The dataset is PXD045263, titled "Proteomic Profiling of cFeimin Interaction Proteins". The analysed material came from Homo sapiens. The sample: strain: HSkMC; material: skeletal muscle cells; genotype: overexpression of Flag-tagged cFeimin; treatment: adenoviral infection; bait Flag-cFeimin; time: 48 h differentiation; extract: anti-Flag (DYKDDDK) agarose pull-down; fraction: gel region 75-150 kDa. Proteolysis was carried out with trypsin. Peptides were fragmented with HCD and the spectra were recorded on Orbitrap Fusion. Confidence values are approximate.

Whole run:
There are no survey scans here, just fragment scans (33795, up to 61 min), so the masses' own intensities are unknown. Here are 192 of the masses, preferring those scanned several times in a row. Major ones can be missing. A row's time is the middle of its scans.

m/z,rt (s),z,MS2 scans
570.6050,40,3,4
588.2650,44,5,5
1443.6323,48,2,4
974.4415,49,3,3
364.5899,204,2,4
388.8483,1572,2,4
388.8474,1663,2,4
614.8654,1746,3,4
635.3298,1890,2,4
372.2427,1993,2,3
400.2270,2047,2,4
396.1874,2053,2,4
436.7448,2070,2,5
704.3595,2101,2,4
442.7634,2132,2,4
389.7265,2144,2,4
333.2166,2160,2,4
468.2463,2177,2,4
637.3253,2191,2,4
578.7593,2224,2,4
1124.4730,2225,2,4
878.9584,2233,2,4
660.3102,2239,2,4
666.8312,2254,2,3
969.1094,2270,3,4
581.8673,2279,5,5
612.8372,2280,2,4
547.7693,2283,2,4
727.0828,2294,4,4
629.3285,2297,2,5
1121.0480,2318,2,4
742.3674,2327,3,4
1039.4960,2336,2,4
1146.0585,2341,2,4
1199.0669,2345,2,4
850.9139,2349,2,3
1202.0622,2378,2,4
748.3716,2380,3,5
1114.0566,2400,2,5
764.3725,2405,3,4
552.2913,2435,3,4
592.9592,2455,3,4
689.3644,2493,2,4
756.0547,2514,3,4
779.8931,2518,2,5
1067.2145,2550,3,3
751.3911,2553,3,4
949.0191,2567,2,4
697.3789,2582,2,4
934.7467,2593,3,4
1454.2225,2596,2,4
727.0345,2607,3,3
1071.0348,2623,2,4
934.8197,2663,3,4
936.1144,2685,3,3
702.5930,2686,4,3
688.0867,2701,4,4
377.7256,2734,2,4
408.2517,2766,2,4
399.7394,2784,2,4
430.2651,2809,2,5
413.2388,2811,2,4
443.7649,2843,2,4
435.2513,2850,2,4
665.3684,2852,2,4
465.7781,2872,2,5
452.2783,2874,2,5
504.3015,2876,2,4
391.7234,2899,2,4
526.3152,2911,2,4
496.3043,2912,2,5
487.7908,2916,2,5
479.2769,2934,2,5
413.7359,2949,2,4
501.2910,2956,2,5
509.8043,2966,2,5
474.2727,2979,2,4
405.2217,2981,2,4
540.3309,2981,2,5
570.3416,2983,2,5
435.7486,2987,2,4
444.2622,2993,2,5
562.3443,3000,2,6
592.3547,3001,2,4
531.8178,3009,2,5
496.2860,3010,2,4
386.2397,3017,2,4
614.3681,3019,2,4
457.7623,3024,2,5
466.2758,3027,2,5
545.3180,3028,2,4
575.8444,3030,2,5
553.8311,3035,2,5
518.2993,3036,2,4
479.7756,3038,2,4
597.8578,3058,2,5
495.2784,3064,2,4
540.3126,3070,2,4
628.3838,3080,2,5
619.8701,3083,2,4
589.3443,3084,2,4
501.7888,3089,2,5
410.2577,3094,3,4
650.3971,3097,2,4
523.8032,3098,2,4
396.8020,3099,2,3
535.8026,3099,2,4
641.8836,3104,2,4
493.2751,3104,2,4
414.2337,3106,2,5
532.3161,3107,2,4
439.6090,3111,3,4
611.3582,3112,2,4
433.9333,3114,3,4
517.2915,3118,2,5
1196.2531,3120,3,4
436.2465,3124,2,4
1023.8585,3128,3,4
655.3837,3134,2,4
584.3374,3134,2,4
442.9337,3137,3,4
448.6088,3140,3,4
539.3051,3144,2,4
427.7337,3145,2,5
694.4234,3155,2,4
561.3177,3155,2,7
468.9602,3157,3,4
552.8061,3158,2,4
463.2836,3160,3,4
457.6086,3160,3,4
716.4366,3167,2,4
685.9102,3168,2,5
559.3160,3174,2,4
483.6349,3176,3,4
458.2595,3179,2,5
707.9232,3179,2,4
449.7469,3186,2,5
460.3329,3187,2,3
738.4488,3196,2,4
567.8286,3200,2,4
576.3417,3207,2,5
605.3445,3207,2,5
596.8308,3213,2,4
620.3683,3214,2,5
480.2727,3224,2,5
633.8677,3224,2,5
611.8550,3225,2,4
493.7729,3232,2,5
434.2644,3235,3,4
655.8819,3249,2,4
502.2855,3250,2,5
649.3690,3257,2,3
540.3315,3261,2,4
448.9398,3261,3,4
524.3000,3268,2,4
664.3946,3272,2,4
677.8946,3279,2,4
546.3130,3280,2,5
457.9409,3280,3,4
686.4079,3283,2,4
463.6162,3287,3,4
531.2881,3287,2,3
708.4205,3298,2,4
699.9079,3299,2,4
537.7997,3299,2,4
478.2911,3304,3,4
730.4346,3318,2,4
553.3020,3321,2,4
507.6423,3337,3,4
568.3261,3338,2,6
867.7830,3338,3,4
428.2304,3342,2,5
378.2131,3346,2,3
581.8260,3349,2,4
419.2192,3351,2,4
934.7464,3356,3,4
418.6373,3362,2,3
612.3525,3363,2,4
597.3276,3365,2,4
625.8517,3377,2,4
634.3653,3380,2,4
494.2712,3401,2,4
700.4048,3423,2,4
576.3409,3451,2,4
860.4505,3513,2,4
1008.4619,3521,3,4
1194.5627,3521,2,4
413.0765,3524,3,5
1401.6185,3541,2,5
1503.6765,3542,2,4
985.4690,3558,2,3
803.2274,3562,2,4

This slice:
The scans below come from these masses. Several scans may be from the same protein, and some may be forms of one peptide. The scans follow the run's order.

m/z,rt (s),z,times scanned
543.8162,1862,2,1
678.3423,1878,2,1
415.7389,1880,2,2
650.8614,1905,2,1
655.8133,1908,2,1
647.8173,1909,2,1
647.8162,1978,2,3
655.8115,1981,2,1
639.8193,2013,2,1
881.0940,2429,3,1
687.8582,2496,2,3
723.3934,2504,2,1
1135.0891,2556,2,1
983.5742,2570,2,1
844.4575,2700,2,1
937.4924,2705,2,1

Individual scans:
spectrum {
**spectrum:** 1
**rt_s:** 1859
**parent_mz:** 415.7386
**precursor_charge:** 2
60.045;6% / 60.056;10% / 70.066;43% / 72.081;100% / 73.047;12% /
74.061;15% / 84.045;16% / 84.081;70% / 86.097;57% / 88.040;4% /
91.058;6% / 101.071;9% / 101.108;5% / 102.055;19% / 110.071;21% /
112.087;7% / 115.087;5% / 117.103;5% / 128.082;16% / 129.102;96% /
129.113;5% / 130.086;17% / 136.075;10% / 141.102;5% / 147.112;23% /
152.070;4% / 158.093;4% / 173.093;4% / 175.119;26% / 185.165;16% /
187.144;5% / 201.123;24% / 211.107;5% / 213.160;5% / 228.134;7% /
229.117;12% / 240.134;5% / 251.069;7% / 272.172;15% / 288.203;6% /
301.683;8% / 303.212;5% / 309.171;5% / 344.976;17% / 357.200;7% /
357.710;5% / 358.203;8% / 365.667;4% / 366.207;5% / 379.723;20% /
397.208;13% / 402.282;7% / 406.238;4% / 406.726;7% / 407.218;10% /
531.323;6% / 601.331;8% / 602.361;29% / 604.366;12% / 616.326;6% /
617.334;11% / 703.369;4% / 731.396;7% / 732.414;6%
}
What it could be:
* VEAEVKR (0.99)
Fragment ions: 175.12 y1 | 303.21 y2 | 402.28 y3 | 531.32 y4 | 602.36 y5 | 301.68 y5++ | 731.40 y6 | 366.21 y6++ | 229.12 b2 | 158.09 y1-NH3 | 357.20 y6-H2O++ | 211.11 b2-H2O | 201.12 a2 | 72.08 imm. V | 84.05 imm. E-H2O | 84.08 imm. K-NH3 | 101.11 imm. K | 102.06 imm. E | 112.09 imm. R-NH3 | 129.11 imm. R

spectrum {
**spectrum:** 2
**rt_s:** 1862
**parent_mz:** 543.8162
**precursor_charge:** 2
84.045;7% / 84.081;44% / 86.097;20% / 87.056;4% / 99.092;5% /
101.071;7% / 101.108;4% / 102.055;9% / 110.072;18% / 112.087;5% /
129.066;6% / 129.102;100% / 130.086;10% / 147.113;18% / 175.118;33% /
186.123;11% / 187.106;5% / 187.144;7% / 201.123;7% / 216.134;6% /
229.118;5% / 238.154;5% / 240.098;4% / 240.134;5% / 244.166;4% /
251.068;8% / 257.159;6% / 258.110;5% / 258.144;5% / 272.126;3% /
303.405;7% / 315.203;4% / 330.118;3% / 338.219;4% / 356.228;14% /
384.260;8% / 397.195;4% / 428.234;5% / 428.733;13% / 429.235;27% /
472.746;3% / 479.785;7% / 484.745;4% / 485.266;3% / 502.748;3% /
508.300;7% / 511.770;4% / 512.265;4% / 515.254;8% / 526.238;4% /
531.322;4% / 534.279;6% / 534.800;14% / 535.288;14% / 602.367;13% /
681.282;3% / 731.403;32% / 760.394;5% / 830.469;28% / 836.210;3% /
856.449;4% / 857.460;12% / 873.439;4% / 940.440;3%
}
Against scan 1, this peptide measures about 256.16 Da heavier. The peaks in common include scan 1's y1, y4, y5 and y6. Shifted by that mass: that scan's b2 to 485.27 (b5 here).
What it could be:
* AGKVEAEVKR (0.99)
Fragment ions: 175.12 y1 | 531.32 y4 | 602.37 y5 | 731.40 y6 | 830.47 y7 | 479.79 y8++ | 508.30 y9++ | 129.07 b2 | 257.16 b3 | 356.23 b4 | 485.27 b5 | 240.13 b3-NH3 | 338.22 b4-H2O | 101.07 a2 | 84.05 imm. E-H2O | 84.08 imm. K-NH3 | 101.11 imm. K | 102.06 imm. E | 112.09 imm. R-NH3

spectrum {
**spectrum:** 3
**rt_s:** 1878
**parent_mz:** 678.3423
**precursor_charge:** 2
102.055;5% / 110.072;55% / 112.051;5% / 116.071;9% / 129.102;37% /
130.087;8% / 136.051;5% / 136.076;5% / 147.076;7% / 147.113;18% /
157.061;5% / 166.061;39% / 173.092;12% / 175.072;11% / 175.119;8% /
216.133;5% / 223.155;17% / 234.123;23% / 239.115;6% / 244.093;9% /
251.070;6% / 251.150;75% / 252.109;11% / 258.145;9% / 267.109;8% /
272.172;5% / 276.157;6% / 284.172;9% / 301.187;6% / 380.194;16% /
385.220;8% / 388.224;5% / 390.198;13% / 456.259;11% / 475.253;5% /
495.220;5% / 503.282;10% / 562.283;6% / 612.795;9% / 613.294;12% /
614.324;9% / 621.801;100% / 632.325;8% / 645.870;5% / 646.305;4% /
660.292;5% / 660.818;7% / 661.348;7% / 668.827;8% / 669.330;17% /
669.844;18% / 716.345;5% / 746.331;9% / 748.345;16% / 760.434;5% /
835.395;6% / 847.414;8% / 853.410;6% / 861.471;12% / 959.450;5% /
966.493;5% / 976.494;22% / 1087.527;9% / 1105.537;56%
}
What it could be:
* IHEDTKEINEK (0.99)
Fragment ions: 147.11 y1 | 276.16 y2 | 390.20 y3 | 503.28 y4 | 632.33 y5 | 861.47 y7 | 976.49 y8 | 1105.54 y9 | 621.80 y10++ | 251.15 b2 | 380.19 b3 | 495.22 b4 | 853.41 b7 | 966.49 b8 | 129.10 y1-H2O | 130.09 y1-NH3 | 258.15 y2-H2O | 1087.53 y9-H2O | 612.80 y10-H2O++ | 613.29 y10-NH3++ | 835.40 b7-H2O | 223.16 a2 | 239.12 internal HE-CO | 244.09 internal NE | 267.11 internal HE | 102.06 imm. E | 110.07 imm. H

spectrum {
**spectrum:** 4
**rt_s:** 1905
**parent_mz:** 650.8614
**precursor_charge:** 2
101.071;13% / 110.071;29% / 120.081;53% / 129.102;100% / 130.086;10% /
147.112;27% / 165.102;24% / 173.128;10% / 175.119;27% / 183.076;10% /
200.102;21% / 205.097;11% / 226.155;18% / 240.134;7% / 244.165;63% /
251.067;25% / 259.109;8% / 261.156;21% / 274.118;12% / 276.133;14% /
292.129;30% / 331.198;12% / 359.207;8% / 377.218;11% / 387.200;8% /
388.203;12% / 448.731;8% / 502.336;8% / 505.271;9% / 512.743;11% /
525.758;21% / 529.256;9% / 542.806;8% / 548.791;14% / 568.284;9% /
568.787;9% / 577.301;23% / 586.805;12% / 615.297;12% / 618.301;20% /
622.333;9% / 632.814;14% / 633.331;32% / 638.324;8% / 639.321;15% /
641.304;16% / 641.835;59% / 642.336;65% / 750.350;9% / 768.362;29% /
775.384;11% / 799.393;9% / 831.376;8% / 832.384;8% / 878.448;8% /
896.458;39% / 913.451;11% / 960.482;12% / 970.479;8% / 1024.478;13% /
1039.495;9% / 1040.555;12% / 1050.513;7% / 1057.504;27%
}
What it could be:
* AQQDKLDKINK (0.90)
Fragment ions: 147.11 y1 | 261.16 y2 | 502.34 y4 | 200.10 b2 | 799.39 b7 | 129.10 y1-H2O | 130.09 y1-NH3 | 542.81 y9-NH3++ | 183.08 b2-NH3 | 101.07 imm. Q

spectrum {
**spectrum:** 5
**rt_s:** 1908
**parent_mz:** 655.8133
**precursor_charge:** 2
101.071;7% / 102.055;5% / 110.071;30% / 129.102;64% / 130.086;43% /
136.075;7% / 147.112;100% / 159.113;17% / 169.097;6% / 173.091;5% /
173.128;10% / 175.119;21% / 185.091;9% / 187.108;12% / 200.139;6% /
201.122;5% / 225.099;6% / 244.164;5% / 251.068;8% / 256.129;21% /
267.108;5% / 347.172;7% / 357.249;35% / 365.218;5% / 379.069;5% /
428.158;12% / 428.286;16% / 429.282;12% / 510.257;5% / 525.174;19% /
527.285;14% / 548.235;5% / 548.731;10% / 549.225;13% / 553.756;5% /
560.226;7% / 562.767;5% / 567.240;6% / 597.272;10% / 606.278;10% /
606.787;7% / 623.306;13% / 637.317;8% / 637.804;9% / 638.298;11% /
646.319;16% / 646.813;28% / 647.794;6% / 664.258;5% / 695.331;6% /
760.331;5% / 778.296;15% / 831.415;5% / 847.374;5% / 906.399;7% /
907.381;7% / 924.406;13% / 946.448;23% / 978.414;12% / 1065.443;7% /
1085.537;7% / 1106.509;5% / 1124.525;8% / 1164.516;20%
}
What it could be:
* VSSINDKSDW[Dioxidation]K (0.90)
Fragment ions: 147.11 y1 | 567.24 y4 | 695.33 y5 | 924.41 y7 | 1124.53 y9 | 562.77 y9++ | 606.28 y10++ | 187.11 b2 | 831.42 b8 | 946.45 b9 | 1164.52 b10 | 129.10 y1-H2O | 130.09 y1-NH3 | 347.17 y2-H2O | 549.23 y4-H2O | 906.40 y7-H2O | 907.38 y7-NH3 | 1106.51 y9-H2O | 553.76 y9-H2O++ | 597.27 y10-H2O++ | 169.10 b2-H2O | 256.13 b3-H2O | 159.11 a2 | 646.81 precursor-H2O++ | 173.13 internal SI-CO | 201.12 internal SI

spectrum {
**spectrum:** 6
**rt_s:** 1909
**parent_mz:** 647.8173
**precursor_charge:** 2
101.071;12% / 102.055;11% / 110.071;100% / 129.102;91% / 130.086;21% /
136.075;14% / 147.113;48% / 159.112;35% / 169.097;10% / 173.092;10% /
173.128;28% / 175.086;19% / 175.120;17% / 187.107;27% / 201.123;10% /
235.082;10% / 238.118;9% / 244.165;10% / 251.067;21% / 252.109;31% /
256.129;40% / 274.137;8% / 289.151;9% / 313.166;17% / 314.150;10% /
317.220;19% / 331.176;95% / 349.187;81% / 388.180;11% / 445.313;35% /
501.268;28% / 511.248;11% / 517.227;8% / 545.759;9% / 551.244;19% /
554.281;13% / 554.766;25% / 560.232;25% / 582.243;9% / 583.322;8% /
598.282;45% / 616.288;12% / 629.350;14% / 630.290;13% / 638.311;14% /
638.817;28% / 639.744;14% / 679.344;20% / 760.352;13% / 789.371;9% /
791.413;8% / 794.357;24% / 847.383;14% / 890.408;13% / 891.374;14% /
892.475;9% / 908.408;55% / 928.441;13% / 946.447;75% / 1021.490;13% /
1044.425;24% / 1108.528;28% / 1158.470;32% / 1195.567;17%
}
Against scan 5, this peptide measures about 15.99 Da lighter. Recurring here: that scan's b2, b9 and y1. Moved by the same mass, divided by the ion's charge: that scan's y4 to 551.24, y5 to 679.34, y7 to 908.41, y9 to 1108.53, y9++ to 554.77.
What it could be:
* VSSINDKSDW[Oxidation]K (0.90)
Fragment ions: 147.11 y1 | 349.19 y2 | 551.24 y4 | 679.34 y5 | 794.36 y6 | 908.41 y7 | 1021.49 y8 | 511.25 y8++ | 1108.53 y9 | 554.77 y9++ | 1195.57 y10 | 598.28 y10++ | 187.11 b2 | 274.14 b3 | 501.27 b5 | 616.29 b6 | 946.45 b9 | 129.10 y1-H2O | 130.09 y1-NH3 | 331.18 y2-H2O | 890.41 y7-H2O | 891.37 y7-NH3 | 545.76 y9-H2O++ | 169.10 b2-H2O | 256.13 b3-H2O | 928.44 b9-H2O | 159.11 a2 | 638.82 precursor-H2O++ | 173.13 internal SI-CO | 201.12 internal SI

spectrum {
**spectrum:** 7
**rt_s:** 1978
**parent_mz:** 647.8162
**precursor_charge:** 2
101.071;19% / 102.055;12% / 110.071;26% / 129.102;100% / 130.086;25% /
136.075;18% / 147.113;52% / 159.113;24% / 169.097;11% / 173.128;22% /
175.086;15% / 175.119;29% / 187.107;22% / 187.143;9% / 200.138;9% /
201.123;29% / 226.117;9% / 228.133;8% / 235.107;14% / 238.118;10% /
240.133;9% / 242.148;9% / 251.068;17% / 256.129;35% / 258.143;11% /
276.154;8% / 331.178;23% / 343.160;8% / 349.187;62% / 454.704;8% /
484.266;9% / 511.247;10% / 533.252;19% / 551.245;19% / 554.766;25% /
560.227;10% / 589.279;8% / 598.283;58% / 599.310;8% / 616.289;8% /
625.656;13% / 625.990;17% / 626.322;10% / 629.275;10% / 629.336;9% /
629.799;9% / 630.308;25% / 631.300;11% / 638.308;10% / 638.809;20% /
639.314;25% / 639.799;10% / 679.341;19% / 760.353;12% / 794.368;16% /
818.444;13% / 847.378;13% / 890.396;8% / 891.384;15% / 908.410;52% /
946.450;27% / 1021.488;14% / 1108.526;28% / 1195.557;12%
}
The same precursor as scan 6. Recurring here: that scan's y6, y7, y8, y8++, y9, y9++, y10 and y10++.
What it could be:
* VSSINDKSDW[Oxidation]K (0.90)
Fragment ions: 147.11 y1 | 349.19 y2 | 551.25 y4 | 679.34 y5 | 794.37 y6 | 908.41 y7 | 454.70 y7++ | 1021.49 y8 | 511.25 y8++ | 1108.53 y9 | 554.77 y9++ | 1195.56 y10 | 598.28 y10++ | 187.11 b2 | 616.29 b6 | 946.45 b9 | 129.10 y1-H2O | 130.09 y1-NH3 | 331.18 y2-H2O | 890.40 y7-H2O | 891.38 y7-NH3 | 589.28 y10-H2O++ | 169.10 b2-H2O | 256.13 b3-H2O | 159.11 a2 | 638.81 precursor-H2O++ | 173.13 internal SI-CO | 200.14 internal IN-CO | 201.12 internal SI | 228.13 internal IN | 343.16 internal IND | 639.31 precursor-H2O++ iso1

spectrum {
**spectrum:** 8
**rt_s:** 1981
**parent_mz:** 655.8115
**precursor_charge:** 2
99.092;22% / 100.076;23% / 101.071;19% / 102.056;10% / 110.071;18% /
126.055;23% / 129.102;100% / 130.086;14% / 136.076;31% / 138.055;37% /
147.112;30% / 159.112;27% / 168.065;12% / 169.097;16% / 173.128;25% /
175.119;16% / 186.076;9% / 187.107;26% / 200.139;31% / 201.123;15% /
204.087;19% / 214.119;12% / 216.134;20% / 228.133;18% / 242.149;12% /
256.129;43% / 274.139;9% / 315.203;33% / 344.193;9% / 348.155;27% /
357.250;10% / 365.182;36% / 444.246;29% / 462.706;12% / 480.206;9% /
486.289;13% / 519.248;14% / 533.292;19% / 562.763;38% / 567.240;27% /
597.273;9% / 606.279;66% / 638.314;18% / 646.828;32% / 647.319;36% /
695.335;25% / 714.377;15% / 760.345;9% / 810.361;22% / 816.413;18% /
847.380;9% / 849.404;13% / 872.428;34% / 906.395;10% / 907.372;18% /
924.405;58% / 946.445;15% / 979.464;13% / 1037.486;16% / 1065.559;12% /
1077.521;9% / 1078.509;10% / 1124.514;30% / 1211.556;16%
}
The same precursor as scan 5. Shared peaks include scan 5's b9, y1, y4, y5, y7, y9, y9++ and y10++.
What it could be:
* VSSINDKSDW[Dioxidation]K (0.90)
Fragment ions: 147.11 y1 | 365.18 y2 | 480.21 y3 | 567.24 y4 | 695.34 y5 | 810.36 y6 | 924.41 y7 | 462.71 y7++ | 1037.49 y8 | 519.25 y8++ | 1124.51 y9 | 562.76 y9++ | 1211.56 y10 | 606.28 y10++ | 187.11 b2 | 274.14 b3 | 946.45 b9 | 129.10 y1-H2O | 130.09 y1-NH3 | 348.16 y2-NH3 | 906.40 y7-H2O | 907.37 y7-NH3 | 597.27 y10-H2O++ | 169.10 b2-H2O | 256.13 b3-H2O | 159.11 a2 | 173.13 internal SI-CO | 200.14 internal IN-CO | 201.12 internal SI | 216.13 internal KS | 228.13 internal IN

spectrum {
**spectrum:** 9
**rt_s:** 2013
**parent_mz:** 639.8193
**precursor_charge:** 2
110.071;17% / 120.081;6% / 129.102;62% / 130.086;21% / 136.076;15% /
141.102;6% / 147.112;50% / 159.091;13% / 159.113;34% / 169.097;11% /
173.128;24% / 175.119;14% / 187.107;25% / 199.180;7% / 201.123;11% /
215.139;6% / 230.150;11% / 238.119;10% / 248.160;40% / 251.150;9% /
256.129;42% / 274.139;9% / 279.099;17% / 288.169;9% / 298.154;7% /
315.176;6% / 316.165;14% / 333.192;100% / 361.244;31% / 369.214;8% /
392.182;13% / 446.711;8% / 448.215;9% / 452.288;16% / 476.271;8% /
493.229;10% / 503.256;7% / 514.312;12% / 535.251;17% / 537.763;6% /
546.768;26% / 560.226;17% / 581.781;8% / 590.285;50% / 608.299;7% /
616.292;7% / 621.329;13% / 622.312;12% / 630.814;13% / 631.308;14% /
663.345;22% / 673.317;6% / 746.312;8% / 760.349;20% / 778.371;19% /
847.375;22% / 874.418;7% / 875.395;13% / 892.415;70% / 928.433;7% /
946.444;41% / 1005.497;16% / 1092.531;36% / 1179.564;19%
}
Against scan 7, the neutral mass is about 15.99 Da lighter. Recurring here: scan 7's b2, b6, b9 and y1. Moved by the same mass: that scan's y2 to 333.19, y4 to 535.25, y5 to 663.35, y6 to 778.37, y7 to 892.42.
What it could be:
* VSSINDKSDWK (0.99)
Fragment ions: 147.11 y1 | 333.19 y2 | 448.22 y3 | 535.25 y4 | 663.35 y5 | 778.37 y6 | 892.42 y7 | 446.71 y7++ | 1005.50 y8 | 503.26 y8++ | 1092.53 y9 | 546.77 y9++ | 1179.56 y10 | 590.29 y10++ | 187.11 b2 | 274.14 b3 | 616.29 b6 | 946.44 b9 | 129.10 y1-H2O | 130.09 y1-NH3 | 316.17 y2-NH3 | 875.40 y7-NH3 | 537.76 y9-H2O++ | 169.10 b2-H2O | 256.13 b3-H2O | 369.21 b4-H2O | 928.43 b9-H2O | 159.11 a2 | 630.81 precursor-H2O++ | 631.31 precursor-NH3++ | 173.13 internal SI-CO | 201.12 internal SI | 159.09 imm. W

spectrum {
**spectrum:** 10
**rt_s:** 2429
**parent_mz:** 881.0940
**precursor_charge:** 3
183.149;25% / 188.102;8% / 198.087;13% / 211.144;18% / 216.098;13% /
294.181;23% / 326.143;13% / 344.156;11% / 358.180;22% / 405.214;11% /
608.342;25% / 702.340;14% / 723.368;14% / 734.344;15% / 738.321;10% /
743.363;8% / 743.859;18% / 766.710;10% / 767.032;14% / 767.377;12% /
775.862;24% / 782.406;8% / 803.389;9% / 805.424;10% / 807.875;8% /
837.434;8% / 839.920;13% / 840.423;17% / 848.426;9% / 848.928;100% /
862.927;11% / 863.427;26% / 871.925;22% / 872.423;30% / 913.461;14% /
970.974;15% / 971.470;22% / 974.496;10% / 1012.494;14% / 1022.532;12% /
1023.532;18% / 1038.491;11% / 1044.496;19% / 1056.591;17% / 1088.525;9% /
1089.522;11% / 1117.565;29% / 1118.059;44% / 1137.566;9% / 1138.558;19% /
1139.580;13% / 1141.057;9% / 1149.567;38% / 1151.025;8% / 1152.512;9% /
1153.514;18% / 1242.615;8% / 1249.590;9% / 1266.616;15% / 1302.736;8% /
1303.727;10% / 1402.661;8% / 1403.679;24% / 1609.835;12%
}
What it could be: not identified

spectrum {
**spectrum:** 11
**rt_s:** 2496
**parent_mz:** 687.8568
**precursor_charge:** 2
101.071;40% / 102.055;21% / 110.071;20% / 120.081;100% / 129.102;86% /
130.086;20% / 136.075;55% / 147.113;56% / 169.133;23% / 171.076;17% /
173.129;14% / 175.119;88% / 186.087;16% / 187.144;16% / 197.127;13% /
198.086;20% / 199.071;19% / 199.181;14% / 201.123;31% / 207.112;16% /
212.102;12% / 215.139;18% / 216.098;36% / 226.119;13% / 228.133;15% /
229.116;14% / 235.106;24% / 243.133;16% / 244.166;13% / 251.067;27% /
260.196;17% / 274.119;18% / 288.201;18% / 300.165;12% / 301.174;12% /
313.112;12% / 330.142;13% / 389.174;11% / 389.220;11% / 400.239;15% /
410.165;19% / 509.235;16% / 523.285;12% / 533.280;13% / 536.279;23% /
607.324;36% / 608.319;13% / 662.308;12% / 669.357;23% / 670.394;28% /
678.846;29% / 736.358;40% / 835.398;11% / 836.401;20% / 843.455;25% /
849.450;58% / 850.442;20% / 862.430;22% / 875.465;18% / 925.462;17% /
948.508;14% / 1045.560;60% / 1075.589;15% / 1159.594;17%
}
What it could be:
* QSNPVLEAFGNAK (0.99)
Fragment ions: 147.11 y1 | 389.22 y4 | 536.28 y5 | 607.32 y6 | 736.36 y7 | 849.45 y8 | 948.51 y9 | 1045.56 y10 | 523.29 y10++ | 1159.59 y11 | 216.10 b2 | 330.14 b3 | 129.10 y1-H2O | 130.09 y1-NH3 | 201.12 y2-NH3 | 198.09 b2-H2O | 199.07 b2-NH3 | 313.11 b3-NH3 | 410.17 b4-NH3 | 509.24 b5-NH3 | 101.07 a1 | 678.85 precursor-H2O++ | 169.13 internal PV-CO | 186.09 internal NA | 197.13 internal PV | 212.10 internal NP | 215.14 internal LE-CO | 243.13 internal LE | 102.06 imm. E | 120.08 imm. F

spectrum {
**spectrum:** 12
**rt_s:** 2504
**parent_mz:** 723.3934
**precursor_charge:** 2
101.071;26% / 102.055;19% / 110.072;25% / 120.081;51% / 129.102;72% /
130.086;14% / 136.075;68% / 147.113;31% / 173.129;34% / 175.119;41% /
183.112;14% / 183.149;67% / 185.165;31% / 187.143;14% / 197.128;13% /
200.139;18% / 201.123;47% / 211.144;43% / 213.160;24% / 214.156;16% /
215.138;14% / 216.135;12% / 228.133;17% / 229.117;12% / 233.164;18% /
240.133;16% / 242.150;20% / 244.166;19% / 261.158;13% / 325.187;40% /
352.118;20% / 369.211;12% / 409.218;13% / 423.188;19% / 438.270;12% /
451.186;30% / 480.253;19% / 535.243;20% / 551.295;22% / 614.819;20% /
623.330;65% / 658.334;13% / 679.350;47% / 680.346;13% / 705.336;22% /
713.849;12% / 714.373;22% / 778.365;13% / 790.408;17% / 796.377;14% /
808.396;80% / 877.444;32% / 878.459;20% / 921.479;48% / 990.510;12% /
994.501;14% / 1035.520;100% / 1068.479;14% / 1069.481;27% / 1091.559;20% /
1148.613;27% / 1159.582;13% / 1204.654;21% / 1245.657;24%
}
What it could be:
* LSPLNLEQAAYAR (0.99)
Fragment ions: 175.12 y1 | 409.22 y3 | 480.25 y4 | 551.30 y5 | 679.35 y6 | 808.40 y7 | 921.48 y8 | 1035.52 y9 | 1148.61 y10 | 1245.66 y11 | 623.33 y11++ | 201.12 b2 | 614.82 y11-NH3++ | 658.33 y12-NH3++ | 183.11 b2-H2O | 878.46 b8-NH3 | 173.13 a2 | 183.15 internal PL-CO | 200.14 internal LN-CO | 211.14 internal PL | 228.13 internal LN | 325.19 internal PLN | 438.27 internal PLNL | 101.07 imm. Q | 102.06 imm. E | 136.08 imm. Y

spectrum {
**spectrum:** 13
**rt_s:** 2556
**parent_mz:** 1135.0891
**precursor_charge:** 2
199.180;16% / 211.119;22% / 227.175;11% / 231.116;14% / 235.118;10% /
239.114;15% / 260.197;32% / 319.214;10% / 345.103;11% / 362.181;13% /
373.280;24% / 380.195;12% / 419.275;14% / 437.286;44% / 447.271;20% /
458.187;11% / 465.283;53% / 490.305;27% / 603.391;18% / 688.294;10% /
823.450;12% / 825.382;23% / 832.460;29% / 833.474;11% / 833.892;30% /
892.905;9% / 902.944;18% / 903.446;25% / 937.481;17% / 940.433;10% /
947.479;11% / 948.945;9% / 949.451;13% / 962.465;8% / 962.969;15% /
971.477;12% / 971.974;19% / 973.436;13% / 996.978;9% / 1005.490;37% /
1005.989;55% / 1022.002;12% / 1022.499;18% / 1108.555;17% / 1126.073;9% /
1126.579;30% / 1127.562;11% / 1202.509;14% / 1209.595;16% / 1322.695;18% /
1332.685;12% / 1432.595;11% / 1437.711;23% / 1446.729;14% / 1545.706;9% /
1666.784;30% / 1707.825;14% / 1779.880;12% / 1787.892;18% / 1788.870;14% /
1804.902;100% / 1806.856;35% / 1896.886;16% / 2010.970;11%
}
What it could be: unidentified

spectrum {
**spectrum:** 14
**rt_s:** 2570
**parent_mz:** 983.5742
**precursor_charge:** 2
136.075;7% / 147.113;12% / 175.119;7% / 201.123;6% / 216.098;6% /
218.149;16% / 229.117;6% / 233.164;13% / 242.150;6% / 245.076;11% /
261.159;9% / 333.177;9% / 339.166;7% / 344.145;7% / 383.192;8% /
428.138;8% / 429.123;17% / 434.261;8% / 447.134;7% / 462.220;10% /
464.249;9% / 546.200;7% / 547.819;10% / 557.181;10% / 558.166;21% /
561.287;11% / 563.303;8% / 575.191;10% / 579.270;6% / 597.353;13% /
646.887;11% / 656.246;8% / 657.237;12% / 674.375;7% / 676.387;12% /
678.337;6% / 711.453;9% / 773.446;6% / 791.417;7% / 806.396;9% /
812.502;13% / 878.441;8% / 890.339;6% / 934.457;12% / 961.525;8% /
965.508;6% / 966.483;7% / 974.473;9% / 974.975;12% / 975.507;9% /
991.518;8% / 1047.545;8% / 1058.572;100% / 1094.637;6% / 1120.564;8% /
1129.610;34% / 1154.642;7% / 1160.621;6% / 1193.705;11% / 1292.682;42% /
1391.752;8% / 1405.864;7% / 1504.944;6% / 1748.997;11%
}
What it could be:
* SRQLLLTPNAVVIVEDAK (0.99)
Fragment ions: 147.11 y1 | 218.15 y2 | 333.18 y3 | 462.22 y4 | 561.29 y5 | 674.38 y6 | 773.45 y7 | 1154.64 y11 | 711.45 b6 | 812.50 b7 | 1094.64 b10 | 547.82 b10++ | 1193.71 b11 | 597.35 b11++ | 646.89 b12++ | 1405.86 b13 | 1504.94 b14 | 1749.00 b16 | 201.12 y2-NH3 | 676.39 y13-NH3++ | 344.15 internal VED

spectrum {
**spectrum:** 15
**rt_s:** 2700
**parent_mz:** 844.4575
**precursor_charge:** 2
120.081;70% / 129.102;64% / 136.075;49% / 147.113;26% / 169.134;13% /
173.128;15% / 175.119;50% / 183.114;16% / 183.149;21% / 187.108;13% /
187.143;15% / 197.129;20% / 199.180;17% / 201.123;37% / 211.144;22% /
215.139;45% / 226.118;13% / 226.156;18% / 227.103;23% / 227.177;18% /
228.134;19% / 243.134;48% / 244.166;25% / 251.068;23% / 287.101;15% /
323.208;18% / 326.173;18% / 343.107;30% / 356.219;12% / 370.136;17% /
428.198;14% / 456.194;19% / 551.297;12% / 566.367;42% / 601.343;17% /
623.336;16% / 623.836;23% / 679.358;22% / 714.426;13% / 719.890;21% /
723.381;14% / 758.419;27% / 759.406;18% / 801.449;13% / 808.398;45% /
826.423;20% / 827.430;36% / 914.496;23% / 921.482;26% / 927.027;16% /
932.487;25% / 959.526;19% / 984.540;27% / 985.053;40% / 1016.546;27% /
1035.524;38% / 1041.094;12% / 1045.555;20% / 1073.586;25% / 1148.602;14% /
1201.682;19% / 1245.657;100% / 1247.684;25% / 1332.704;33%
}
Against scan 12, this peptide measures about 242.13 Da heavier. The peaks in common include that scan's y5, y6, y7, y8, y9, y10, y11 and y11++.
What it could be:
* ELLSPLNLEQAAYAR (0.99)
Fragment ions: 175.12 y1 | 551.30 y5 | 679.36 y6 | 808.40 y7 | 921.48 y8 | 1035.52 y9 | 1148.60 y10 | 1245.66 y11 | 623.34 y11++ | 1332.70 y12 | 723.38 y13++ | 243.13 b2 | 356.22 b3 | 215.14 a2 | 136.08 imm. Y | 623.84 y11++ iso1

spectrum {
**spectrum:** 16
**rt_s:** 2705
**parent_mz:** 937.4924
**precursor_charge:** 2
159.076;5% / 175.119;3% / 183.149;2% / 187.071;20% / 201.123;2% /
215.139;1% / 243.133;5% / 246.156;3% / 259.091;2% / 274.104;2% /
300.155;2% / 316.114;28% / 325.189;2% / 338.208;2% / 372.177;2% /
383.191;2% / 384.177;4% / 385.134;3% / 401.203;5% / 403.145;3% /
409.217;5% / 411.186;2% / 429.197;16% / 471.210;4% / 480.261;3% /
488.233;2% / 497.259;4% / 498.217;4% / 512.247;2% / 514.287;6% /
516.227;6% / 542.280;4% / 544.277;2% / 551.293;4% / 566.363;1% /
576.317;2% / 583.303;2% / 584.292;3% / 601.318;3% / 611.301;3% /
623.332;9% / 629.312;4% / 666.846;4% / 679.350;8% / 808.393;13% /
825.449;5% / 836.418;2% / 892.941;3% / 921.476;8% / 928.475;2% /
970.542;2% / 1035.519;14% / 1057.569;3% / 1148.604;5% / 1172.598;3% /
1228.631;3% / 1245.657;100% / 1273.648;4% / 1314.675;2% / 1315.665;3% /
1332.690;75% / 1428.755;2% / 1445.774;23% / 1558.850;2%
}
Compared with scan 15, the neutral mass is about 186.07 Da heavier. The peaks in common include that scan's y6, y7, y8, y9, y10, y11, y11++ and y12. Shifted by that mass: that scan's b2 to 429.20 (b4 here), b3 to 542.28 (b5 here).
What it could be:
* GEELLSPLNLEQAAYAR (0.99)
Fragment ions: 175.12 y1 | 246.16 y2 | 409.22 y3 | 551.29 y5 | 679.35 y6 | 808.39 y7 | 921.48 y8 | 1035.52 y9 | 1148.60 y10 | 1245.66 y11 | 623.33 y11++ | 1332.69 y12 | 666.85 y12++ | 1445.77 y13 | 1558.85 y14 | 187.07 b2 | 316.11 b3 | 429.20 b4 | 542.28 b5 | 629.31 b6 | 1228.63 y11-NH3 | 1314.68 y12-H2O | 1315.67 y12-NH3 | 1428.76 y13-NH3 | 411.19 b4-H2O | 611.30 b6-H2O | 159.08 a2 | 401.20 a4 | 514.29 a5 | 601.32 a6 | 928.48 precursor-H2O++ | 201.12 internal LS | 215.14 internal EL-CO | 243.13 internal EL | 259.09 internal EE | 325.19 internal PLN | 372.18 internal EEL

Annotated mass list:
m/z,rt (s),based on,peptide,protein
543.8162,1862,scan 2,AGKVEAEVKR,SMC4
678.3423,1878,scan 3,IHEDTKEINEK,SMC4
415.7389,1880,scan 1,VEAEVKR,SMC4
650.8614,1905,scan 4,AQQDKLDKINK,SMC4
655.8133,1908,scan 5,VSSINDKSDW[Dioxidation]K,MYO1C
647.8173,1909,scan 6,VSSINDKSDW[Oxidation]K,MYO1C
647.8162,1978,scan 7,VSSINDKSDW[Oxidation]K,MYO1C
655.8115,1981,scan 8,VSSINDKSDW[Dioxidation]K,MYO1C
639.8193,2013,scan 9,VSSINDKSDWK,MYO1C
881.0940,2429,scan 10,not assigned,-
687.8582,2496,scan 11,QSNPVLEAFGNAK,MYO1C (or a close relative)
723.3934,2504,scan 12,LSPLNLEQAAYAR,MYO1C
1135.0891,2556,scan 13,not assigned,-
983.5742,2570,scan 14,SRQLLLTPNAVVIVEDAK,MYO1C
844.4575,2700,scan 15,ELLSPLNLEQAAYAR,MYO1C
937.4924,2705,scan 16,GEELLSPLNLEQAAYAR,MYO1C

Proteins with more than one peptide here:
- Scans 1, 2, 3 and 4: 4 peptides of Structural maintenance of chromosomes protein 4 (SMC4, Q9NTJ3). These scans cover residues 344-354, 877-886 and 901-911 of its 1288 residues.
- Scans 5, 6, 7, 8, 9, 11, 12, 14, 15 and 16: 6 peptides of Unconventional myosin-Ic (MYO1C, O00159). These scans cover residues 176-188, 275-285, 362-378 and 937-954 of its 1063 residues. 1 of the peptides could also come from a close relative.